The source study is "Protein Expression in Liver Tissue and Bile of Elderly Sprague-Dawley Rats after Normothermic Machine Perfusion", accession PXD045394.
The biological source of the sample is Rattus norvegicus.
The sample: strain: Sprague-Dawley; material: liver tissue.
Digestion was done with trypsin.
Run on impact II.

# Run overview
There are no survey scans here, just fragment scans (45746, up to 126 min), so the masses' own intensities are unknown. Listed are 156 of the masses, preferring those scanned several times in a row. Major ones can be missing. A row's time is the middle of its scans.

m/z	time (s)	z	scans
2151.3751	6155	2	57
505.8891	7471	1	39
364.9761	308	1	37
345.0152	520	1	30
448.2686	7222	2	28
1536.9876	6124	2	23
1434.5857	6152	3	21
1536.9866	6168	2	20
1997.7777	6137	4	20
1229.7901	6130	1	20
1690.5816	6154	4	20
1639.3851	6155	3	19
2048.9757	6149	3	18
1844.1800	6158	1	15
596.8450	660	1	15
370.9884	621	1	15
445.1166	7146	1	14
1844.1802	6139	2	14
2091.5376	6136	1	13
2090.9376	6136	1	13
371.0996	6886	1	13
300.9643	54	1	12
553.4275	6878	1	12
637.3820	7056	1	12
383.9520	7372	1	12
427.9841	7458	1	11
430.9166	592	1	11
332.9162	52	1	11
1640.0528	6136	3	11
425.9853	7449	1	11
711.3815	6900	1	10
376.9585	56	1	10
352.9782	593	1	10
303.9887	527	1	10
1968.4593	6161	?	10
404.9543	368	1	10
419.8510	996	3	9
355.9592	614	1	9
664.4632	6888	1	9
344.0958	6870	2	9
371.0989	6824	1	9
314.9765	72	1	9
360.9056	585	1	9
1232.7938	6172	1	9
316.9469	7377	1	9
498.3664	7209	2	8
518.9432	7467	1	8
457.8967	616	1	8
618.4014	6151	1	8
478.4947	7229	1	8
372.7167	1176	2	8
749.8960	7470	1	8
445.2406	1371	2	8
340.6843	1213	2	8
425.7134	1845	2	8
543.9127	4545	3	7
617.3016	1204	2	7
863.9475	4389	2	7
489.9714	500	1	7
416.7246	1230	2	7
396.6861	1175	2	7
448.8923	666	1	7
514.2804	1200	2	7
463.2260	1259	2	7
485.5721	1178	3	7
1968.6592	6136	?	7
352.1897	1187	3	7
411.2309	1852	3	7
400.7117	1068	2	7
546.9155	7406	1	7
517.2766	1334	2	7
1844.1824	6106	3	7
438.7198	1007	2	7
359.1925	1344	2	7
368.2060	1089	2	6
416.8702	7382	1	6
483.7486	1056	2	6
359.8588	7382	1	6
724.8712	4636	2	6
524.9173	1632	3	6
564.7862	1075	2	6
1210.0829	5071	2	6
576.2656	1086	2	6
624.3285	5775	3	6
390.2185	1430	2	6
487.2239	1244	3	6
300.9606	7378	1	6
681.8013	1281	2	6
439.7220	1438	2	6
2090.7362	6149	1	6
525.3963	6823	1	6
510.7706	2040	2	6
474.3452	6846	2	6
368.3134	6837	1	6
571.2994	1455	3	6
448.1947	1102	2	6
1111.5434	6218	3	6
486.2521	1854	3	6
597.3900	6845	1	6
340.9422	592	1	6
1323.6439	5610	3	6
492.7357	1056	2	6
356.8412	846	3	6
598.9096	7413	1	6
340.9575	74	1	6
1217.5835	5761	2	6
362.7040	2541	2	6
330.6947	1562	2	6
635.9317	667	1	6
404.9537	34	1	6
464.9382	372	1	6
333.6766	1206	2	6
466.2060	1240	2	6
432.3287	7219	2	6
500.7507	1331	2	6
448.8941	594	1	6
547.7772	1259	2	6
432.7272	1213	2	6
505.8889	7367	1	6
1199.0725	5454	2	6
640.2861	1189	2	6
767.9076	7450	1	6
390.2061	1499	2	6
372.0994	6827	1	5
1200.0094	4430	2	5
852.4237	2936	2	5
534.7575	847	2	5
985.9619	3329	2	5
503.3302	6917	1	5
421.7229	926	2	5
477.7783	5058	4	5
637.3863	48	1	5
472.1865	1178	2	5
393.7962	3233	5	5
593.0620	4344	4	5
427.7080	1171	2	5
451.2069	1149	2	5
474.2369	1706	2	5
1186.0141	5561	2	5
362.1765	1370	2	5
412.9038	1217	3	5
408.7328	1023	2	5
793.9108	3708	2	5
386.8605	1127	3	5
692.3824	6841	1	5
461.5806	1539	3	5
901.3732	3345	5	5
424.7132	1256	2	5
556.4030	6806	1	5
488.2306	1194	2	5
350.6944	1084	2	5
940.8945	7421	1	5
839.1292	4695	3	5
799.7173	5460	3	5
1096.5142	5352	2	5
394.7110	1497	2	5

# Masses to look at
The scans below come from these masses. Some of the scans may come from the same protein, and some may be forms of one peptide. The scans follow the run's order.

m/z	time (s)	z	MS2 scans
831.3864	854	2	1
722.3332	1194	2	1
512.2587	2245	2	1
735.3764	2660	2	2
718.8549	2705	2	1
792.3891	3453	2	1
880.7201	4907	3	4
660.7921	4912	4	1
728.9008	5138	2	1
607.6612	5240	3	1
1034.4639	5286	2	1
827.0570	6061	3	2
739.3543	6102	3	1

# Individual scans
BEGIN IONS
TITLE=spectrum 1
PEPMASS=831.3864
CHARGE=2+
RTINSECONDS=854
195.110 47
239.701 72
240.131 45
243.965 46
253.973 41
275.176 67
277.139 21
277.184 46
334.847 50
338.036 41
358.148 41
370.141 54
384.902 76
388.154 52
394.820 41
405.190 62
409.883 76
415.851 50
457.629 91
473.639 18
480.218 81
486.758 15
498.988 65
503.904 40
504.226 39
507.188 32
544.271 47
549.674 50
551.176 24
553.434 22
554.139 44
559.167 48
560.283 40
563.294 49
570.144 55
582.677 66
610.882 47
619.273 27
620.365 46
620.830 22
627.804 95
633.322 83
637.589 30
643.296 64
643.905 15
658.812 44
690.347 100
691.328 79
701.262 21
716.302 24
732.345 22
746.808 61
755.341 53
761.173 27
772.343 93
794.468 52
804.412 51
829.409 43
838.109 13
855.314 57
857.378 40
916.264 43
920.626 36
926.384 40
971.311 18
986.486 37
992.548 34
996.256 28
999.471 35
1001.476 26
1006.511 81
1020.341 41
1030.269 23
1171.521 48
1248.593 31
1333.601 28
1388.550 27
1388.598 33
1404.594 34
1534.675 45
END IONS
Peptide matches:
1. KEAGEGAEAEGATADGAK | 90%
From: Myristoylated alanine-rich C-kinase substrate (Marcks, P30009)
Interpreted peaks: 275.176 is y3 +GAK | 633.322 is y7 | 690.347 is y8 +G | 1333.601 is y15 | 643.296 is b7 | 772.343 is b8 +E | 544.271 is y6-H2O | 240.131 is b2-H2O

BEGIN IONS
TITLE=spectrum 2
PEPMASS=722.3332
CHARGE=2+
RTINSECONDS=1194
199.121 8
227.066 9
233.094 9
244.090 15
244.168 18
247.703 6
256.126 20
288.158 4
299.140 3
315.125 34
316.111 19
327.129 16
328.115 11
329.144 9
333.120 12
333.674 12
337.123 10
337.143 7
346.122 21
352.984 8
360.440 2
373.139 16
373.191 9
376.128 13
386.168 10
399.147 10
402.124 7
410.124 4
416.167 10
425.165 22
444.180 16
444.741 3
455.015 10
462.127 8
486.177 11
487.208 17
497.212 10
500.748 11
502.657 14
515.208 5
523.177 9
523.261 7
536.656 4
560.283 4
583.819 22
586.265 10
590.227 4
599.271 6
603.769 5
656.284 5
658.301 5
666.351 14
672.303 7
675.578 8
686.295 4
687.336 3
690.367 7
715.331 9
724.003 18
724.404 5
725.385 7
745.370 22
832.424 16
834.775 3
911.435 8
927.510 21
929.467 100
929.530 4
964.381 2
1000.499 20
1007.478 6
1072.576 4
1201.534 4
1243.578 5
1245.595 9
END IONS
Peptide matches:
1. AEDGAAPSPSSETPK | 99%
From: Myristoylated alanine-rich C-kinase substrate (Marcks, P30009)
Interpreted peaks: 244.168 is y2 +PK | 745.370 is y7 | 373.191 is y7^2 | 929.467 is y9 +PS | 1000.499 is y10 +A | 500.748 is y10^2 | 1243.578 is y13 +DGA | 316.111 is b3 +AED | 373.139 is b4 +G | 444.180 is b5 +A | 515.208 is b6 +A | 911.435 is y9-H2O | 599.271 is internal PSSETP

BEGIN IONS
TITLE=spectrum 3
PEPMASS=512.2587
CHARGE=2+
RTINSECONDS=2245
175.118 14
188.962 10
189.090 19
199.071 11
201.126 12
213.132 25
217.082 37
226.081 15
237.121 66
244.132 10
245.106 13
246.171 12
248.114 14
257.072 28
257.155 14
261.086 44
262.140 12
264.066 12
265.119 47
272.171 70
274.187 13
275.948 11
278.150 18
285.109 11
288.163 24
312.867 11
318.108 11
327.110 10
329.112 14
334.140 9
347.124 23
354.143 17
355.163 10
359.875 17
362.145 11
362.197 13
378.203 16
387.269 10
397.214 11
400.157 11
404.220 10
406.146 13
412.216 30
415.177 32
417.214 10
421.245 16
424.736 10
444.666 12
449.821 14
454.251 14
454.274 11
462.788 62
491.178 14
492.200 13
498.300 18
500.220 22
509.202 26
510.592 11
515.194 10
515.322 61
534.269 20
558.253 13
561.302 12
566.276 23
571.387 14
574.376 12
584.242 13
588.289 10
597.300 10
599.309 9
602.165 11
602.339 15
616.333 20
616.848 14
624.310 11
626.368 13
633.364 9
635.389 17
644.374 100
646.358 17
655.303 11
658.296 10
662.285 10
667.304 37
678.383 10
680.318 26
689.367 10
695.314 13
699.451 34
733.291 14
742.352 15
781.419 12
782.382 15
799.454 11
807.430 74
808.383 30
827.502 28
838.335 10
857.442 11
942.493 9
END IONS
Peptide matches:
1. DTYELQVR | 95%
From: Dolichyl-diphosphooligosaccharide--protein glycosyltransferase subunit MAGT1 (rCG_38031, A6IV36)
Interpreted peaks: 175.118 is y1 +R | 274.187 is y2 +V | 515.322 is y4 +LQ | 644.374 is y5 +E | 807.430 is y6 +Y | 404.220 is y6^2 | 217.082 is b2 +DT | 257.155 is y2-NH3 | 498.300 is y4-NH3 | 626.368 is y5-H2O | 199.071 is b2-H2O | 491.178 is b4-H2O | 733.291 is b6-NH3 | 189.090 is a2

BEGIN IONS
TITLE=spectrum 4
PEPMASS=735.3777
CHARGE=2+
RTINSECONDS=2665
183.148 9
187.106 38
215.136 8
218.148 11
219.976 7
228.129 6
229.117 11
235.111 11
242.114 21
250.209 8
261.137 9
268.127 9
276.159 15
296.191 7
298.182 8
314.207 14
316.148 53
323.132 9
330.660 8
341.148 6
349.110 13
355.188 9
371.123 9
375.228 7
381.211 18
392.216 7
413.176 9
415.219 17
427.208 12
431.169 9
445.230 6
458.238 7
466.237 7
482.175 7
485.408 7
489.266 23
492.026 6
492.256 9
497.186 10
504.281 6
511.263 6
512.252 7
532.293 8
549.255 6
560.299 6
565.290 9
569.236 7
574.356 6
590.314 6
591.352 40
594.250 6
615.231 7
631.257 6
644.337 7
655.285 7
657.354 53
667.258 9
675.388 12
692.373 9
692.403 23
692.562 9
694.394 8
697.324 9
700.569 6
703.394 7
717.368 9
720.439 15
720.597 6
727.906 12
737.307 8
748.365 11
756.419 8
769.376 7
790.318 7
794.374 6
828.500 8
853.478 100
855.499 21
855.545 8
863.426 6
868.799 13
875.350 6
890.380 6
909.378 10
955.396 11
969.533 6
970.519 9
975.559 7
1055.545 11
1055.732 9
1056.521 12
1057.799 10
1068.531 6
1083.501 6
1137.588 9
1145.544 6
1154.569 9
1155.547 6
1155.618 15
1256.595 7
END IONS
Peptide matches:
1. SVEVSDPVPAGDAVK | 99%
From: Protein-glutamine gamma-glutamyltransferase 2 (Tgm2, Q9WVJ6)
Interpreted peaks: 489.266 is y5 | 560.299 is y6 +A | 657.354 is y7 +P | 756.419 is y8 +V | 853.478 is y9 +P | 1055.545 is y11 +SD | 187.106 is b2 +SV | 316.148 is b3 +E | 415.219 is b4 +V | 1137.588 is y12-NH3

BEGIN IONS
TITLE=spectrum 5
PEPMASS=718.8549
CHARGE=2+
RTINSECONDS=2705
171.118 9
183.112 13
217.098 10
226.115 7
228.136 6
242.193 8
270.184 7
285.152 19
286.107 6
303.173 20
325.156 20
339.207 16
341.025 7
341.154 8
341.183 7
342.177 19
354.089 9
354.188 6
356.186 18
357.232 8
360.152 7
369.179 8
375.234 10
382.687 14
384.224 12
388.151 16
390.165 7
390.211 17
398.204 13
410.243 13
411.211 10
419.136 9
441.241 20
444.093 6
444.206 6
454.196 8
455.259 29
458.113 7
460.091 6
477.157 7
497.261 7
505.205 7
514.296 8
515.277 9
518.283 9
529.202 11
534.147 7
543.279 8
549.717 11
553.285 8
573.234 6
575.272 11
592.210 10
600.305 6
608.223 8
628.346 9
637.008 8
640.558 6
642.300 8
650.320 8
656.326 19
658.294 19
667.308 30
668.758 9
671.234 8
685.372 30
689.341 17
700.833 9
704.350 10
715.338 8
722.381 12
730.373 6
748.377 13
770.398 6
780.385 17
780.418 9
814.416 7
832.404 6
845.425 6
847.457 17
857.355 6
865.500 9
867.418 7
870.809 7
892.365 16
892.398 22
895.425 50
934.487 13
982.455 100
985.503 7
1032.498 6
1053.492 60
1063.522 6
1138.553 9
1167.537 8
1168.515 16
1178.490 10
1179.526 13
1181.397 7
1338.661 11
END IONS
Peptide matches:
1. VGINASDINYSAGR | 99%
From: 15-oxoprostaglandin 13-reductase (Ptgr3, D4A264)
Interpreted peaks: 303.173 is y3 +AGR | 390.211 is y4 +S | 667.308 is y6 +NY | 780.385 is y7 +I | 895.425 is y8 +D | 982.455 is y9 +S | 1053.492 is y10 +A | 1167.537 is y11 +N | 270.184 is b3 +VGI | 384.224 is b4 +N | 455.259 is b5 +A | 770.398 is b8 +SDI | 575.272 is y11-H2O^2 | 867.418 is b9-NH3 | 285.152 is internal GIN

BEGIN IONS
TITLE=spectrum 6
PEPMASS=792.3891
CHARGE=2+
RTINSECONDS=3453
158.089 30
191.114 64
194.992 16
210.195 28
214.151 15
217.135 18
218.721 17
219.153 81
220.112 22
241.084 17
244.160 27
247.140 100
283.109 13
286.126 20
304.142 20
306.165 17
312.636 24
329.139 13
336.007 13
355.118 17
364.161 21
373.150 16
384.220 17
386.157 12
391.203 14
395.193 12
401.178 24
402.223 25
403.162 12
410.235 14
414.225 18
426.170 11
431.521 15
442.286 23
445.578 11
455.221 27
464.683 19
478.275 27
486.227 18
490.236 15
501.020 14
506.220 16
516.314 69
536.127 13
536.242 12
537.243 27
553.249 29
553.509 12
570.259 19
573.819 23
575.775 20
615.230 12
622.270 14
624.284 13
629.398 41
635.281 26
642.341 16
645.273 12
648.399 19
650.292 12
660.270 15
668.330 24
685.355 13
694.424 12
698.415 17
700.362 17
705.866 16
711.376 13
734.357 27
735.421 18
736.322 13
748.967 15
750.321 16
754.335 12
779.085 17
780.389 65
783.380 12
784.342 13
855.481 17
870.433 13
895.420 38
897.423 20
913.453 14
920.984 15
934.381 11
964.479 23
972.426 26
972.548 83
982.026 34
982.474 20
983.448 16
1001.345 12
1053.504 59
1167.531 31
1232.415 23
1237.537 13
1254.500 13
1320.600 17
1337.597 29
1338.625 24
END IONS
Compared with scan 5, the neutral mass is about 147.07 Da heavier. Recurring here: scan 5's y7, y8, y9, y10 and y11.
Peptide matches:
1. FVGINASDINYSAGR | 90%
From: 15-oxoprostaglandin 13-reductase (Ptgr3, D4A264)
Interpreted peaks: 780.389 is y7 | 895.420 is y8 +D | 982.474 is y9 +S | 1053.504 is y10 +A | 1167.531 is y11 +N | 247.140 is b2 +FV | 158.089 is y1-NH3 | 536.242 is y5-NH3 | 650.292 is y6-NH3 | 1320.600 is y13-NH3 | 219.153 is a2 | 783.380 is precursor-H2O^2 | 384.220 is internal VGIN | 506.220 is internal DINY

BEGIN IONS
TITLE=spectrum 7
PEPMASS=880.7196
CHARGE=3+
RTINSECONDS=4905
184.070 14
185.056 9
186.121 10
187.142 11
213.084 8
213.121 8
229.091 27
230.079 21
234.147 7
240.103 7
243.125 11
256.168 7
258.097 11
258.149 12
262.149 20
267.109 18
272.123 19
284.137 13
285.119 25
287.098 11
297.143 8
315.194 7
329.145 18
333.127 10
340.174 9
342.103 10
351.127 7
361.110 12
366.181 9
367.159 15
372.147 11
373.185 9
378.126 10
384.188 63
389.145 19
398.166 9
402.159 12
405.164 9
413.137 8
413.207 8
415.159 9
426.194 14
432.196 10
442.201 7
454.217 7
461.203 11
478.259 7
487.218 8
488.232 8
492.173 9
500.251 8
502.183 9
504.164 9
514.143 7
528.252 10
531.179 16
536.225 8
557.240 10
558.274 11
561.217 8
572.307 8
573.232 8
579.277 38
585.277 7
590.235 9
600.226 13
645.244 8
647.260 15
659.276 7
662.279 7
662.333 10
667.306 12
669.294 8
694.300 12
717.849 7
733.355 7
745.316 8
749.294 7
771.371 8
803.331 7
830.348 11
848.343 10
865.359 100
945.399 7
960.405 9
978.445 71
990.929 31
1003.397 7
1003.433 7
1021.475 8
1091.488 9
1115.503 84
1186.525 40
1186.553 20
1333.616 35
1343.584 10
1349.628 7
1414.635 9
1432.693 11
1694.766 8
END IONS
Peptide matches:
1. VGDGMSLGNDFDVFAHIGNDTSESR | 99%
From: Protein-glutamine gamma-glutamyltransferase 2 (Tgm2, Q9WVJ6)
Interpreted peaks: 262.149 is y2 +SR | 579.277 is y5 +TSE | 694.300 is y6 +D | 865.359 is y8 +GN | 978.445 is y9 +I | 1115.503 is y10 +H | 1186.553 is y11 +A | 1333.616 is y12 +F | 667.306 is y12^2 | 1432.693 is y13 +V | 1694.766 is y15 +FD | 990.929 is y18^2 +GND | 272.123 is b3 +VGD | 329.145 is b4 +G | 373.185 is y3-H2O | 461.203 is y4-NH3 | 848.343 is y8-NH3 | 287.098 is internal GND | 378.126 is internal DFD | 492.173 is internal NDFD

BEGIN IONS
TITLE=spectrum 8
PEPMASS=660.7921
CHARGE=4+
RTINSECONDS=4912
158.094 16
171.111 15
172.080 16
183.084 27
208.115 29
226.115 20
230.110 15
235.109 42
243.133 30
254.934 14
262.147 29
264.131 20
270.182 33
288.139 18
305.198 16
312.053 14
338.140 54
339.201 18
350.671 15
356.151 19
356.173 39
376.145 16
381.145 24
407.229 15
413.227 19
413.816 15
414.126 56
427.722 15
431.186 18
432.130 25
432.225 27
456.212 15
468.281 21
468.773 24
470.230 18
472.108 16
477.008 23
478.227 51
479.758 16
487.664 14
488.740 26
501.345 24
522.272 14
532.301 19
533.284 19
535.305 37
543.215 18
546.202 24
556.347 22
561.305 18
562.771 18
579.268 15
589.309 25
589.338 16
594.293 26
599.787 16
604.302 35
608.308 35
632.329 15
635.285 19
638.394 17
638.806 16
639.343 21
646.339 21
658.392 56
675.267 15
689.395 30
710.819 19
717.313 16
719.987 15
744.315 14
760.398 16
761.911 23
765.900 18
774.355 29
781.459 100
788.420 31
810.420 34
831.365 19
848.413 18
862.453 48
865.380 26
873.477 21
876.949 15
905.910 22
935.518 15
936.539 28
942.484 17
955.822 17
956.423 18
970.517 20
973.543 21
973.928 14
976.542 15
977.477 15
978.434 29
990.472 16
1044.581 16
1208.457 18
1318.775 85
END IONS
Same neutral mass as scan 7, at another charge and at about the same time. Recurring here: that scan's y2, y5 and y9.
Peptide matches:
1. VGDGMSLGNDFDVFAHIGNDTSESR | 90%
From: Protein-glutamine gamma-glutamyltransferase 2 (Tgm2, Q9WVJ6)
Interpreted peaks: 262.147 is y2 +SR | 478.227 is y4 +SE | 579.268 is y5 +T | 865.380 is y8 +GND | 978.434 is y9 +I | 774.355 is y14^2 | 717.313 is b8 | 831.365 is b9 +N | 1208.457 is b12 +DFD | 973.928 is b19^2 | 158.094 is y1-NH3

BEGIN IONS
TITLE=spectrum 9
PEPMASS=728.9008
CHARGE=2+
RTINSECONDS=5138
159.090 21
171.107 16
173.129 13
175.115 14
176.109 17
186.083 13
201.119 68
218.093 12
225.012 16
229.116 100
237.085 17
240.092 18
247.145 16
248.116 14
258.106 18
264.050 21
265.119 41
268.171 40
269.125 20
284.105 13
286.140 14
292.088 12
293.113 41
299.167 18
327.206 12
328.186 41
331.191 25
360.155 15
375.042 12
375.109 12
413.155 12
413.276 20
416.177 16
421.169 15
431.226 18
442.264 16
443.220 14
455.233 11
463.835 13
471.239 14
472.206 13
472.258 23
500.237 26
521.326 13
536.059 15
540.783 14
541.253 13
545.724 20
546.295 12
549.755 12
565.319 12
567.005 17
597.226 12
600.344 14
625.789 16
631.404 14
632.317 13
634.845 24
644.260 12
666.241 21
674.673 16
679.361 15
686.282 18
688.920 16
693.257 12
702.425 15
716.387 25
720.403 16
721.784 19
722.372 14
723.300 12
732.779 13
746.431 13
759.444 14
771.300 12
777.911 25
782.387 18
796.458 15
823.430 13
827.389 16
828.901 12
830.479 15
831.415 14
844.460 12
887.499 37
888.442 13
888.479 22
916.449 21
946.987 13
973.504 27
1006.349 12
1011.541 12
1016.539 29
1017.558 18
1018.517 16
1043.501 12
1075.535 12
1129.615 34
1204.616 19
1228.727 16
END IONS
Peptide matches:
1. VEVLEQELAWLK | 99%
From: Ethanolamine kinase 2 (Etnk2, D3ZRW8)
Interpreted peaks: 759.444 is y6 | 887.499 is y7 +Q | 1016.539 is y8 +E | 1129.615 is y9 +L | 565.319 is y9^2 | 679.361 is y11^2 +EV | 229.116 is b2 +VE | 328.186 is b3 +V | 1011.541 is b9 | 201.119 is a2 | 720.403 is precursor-NH3^2 | 500.237 is internal LEQE | 159.090 is imm(W)

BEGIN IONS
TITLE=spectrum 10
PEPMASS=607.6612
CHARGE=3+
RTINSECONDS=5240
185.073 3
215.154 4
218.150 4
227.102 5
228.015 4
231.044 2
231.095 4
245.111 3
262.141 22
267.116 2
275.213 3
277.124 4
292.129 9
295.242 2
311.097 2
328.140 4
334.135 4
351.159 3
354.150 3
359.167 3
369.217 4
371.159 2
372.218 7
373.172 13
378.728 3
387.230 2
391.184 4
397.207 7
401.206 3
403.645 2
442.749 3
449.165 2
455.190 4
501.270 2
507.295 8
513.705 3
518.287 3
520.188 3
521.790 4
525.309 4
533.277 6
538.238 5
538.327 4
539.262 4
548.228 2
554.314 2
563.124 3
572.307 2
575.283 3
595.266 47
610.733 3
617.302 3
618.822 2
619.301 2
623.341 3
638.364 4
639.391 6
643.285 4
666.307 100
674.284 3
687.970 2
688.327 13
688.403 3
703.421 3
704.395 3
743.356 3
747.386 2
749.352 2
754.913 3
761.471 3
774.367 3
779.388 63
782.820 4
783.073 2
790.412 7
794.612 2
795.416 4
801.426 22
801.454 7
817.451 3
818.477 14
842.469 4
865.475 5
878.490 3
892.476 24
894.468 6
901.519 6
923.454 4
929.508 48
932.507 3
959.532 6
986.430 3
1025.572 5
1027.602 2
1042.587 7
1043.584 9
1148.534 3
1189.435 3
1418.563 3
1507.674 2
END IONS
Peptide matches:
1. LKPEGLYQLLAGFEDK | 99%
From: Inosine triphosphate pyrophosphatase (Itpa, D3ZW55)
Interpreted peaks: 262.141 is y2 +DK | 391.184 is y3 +E | 595.266 is y5 +GF | 666.307 is y6 +A | 779.388 is y7 +L | 892.476 is y8 +L | 790.412 is y14^2 | 525.309 is b5 | 801.454 is b7 +LY | 929.508 is b8 +Q | 1042.587 is b9 +L | 521.790 is b9^2 | 245.111 is y2-NH3 | 373.172 is y3-H2O | 507.295 is b5-H2O | 1025.572 is b9-NH3 | 901.519 is a8 | 227.102 is internal PE | 292.129 is internal YQ | 397.207 is internal PEGL | 449.165 is internal GFED | 688.327 is internal PEGLYQ | 1043.584 is b9 13C

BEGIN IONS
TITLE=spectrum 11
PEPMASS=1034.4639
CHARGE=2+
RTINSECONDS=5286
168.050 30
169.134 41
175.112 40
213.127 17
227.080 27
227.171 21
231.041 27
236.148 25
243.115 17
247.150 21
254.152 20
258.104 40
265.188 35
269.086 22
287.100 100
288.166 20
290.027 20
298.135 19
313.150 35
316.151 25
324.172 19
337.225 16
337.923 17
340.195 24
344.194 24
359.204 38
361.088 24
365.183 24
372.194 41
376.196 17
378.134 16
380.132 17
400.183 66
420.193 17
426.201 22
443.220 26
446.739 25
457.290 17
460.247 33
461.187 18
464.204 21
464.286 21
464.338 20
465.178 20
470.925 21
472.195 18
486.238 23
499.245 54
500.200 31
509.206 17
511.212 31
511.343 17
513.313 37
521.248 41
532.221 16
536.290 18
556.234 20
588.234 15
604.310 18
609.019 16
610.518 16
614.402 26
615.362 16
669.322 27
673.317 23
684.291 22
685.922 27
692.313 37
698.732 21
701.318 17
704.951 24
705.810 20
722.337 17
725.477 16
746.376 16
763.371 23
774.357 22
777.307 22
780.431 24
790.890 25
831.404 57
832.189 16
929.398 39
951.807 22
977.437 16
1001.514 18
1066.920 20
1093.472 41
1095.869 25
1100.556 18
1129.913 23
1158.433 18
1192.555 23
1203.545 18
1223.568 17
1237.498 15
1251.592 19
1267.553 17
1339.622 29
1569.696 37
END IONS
Peptide matches:
1. DGNLVDDFVFDGGAGEIGDR | 90%
From: L-2-hydroxyglutarate dehydrogenase, mitochondrial (L2hgdh, D3ZVS2)
Interpreted peaks: 460.247 is y4 | 831.404 is y9 | 1093.472 is y11 +FD | 1192.555 is y12 +V | 1339.622 is y13 +F | 1569.696 is y15 +DD | 287.100 is b3 +DGN | 400.183 is b4 +L | 499.245 is b5 +V | 443.220 is y4-NH3 | 929.398 is y10-NH3 | 269.086 is b3-H2O

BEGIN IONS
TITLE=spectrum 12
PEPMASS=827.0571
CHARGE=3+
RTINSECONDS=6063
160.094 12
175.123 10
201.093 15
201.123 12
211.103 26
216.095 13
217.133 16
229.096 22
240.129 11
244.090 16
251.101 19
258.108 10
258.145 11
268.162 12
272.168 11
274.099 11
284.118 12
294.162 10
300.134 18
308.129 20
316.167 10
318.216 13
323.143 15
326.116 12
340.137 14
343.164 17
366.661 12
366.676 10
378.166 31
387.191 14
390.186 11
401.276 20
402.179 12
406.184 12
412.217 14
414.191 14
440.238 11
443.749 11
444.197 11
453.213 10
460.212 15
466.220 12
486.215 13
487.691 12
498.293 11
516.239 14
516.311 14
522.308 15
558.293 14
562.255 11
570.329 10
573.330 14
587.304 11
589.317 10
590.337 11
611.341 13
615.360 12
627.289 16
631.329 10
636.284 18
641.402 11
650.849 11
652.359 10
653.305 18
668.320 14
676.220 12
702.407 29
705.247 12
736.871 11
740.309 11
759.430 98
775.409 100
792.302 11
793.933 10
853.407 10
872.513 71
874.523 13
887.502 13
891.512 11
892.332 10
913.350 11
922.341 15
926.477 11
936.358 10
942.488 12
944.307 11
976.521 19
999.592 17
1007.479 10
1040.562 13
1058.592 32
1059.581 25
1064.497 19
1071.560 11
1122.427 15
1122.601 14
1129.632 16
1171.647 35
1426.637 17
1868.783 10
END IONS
Peptide matches:
1. WDNNYGDGISPMAWIGSVDILR | 90%
From: Protein-glutamine gamma-glutamyltransferase 2 (Tgm2, Q9WVJ6)
Interpreted peaks: 516.311 is y4 | 702.407 is y6 +SV | 759.430 is y7 +G | 872.513 is y8 +I | 1058.592 is y9 +W | 1129.632 is y10 +A | 922.341 is b8 | 1122.427 is b10 +IS | 498.293 is y4-H2O | 676.220 is b5-NH3

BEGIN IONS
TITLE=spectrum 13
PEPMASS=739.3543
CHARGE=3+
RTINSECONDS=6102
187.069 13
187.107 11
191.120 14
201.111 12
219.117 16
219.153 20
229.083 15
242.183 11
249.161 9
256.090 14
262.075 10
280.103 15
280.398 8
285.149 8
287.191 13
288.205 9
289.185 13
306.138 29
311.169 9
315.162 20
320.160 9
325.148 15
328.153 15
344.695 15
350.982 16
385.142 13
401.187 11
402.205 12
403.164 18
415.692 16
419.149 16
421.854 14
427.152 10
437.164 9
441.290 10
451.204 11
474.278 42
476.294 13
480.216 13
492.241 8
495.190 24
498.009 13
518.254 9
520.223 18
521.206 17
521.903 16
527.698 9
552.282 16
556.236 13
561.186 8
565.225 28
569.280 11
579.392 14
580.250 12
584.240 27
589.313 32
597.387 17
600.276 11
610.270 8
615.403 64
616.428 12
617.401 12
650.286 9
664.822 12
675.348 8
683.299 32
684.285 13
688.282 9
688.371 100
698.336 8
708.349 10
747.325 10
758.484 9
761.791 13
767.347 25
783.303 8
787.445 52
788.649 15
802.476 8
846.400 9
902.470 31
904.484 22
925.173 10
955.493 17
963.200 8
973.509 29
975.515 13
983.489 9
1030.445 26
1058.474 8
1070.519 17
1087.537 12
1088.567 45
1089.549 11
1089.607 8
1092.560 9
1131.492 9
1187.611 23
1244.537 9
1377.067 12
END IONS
Peptide matches:
1. YDASFVFAEVNADVVDWIR | 99%
From: Protein-glutamine gamma-glutamyltransferase 2 (Tgm2, Q9WVJ6)
Interpreted peaks: 288.205 is y2 +IR | 474.278 is y3 +W | 589.313 is y4 +D | 688.371 is y5 +V | 344.695 is y5^2 | 787.445 is y6 +V | 902.470 is y7 +D | 973.509 is y8 +A | 1087.537 is y9 +N | 437.164 is b4 | 584.240 is b5 +F | 683.299 is b6 +V | 1030.445 is b9 +FAE | 955.493 is y8-H2O | 1070.519 is y9-NH3 | 419.149 is b4-H2O | 556.236 is a5

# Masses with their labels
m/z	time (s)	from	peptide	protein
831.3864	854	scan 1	KEAGEGAEAEGATADGAK	Marcks
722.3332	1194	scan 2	AEDGAAPSPSSETPK	Marcks
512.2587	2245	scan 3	DTYELQVR	Dolichyl-diphosphooligosaccharide--protein glycosyltransferase subunit MAGT1 (A6IV36)
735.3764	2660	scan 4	SVEVSDPVPAGDAVK	Tgm2
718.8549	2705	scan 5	VGINASDINYSAGR	Ptgr3
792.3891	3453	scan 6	FVGINASDINYSAGR	Ptgr3
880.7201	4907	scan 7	VGDGMSLGNDFDVFAHIGNDTSESR	Tgm2
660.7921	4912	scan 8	VGDGMSLGNDFDVFAHIGNDTSESR	Tgm2
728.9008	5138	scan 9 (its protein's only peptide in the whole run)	VEVLEQELAWLK	Etnk2 (rests on one peptide)
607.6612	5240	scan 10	LKPEGLYQLLAGFEDK	Itpa
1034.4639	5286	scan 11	DGNLVDDFVFDGGAGEIGDR	L2hgdh
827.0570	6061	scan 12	WDNNYGDGISPMAWIGSVDILR	Tgm2
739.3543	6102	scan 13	YDASFVFAEVNADVVDWIR	Tgm2

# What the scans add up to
- Scans 1 and 2: 2 peptides of Myristoylated alanine-rich C-kinase substrate (Marcks, P30009). These scans cover residues 131-145 and 169-186 of its 309 residues.
- Scans 4, 7, 8, 12 and 13: 4 peptides of Protein-glutamine gamma-glutamyltransferase 2 (Tgm2, Q9WVJ6). These scans cover residues 241-262, 388-406, 479-503 and 634-648 of its 686 residues.
- Scans 5 and 6: 2 peptides of 15-oxoprostaglandin 13-reductase (Ptgr3, D4A264). These scans cover residues 71-85 of its 377 residues.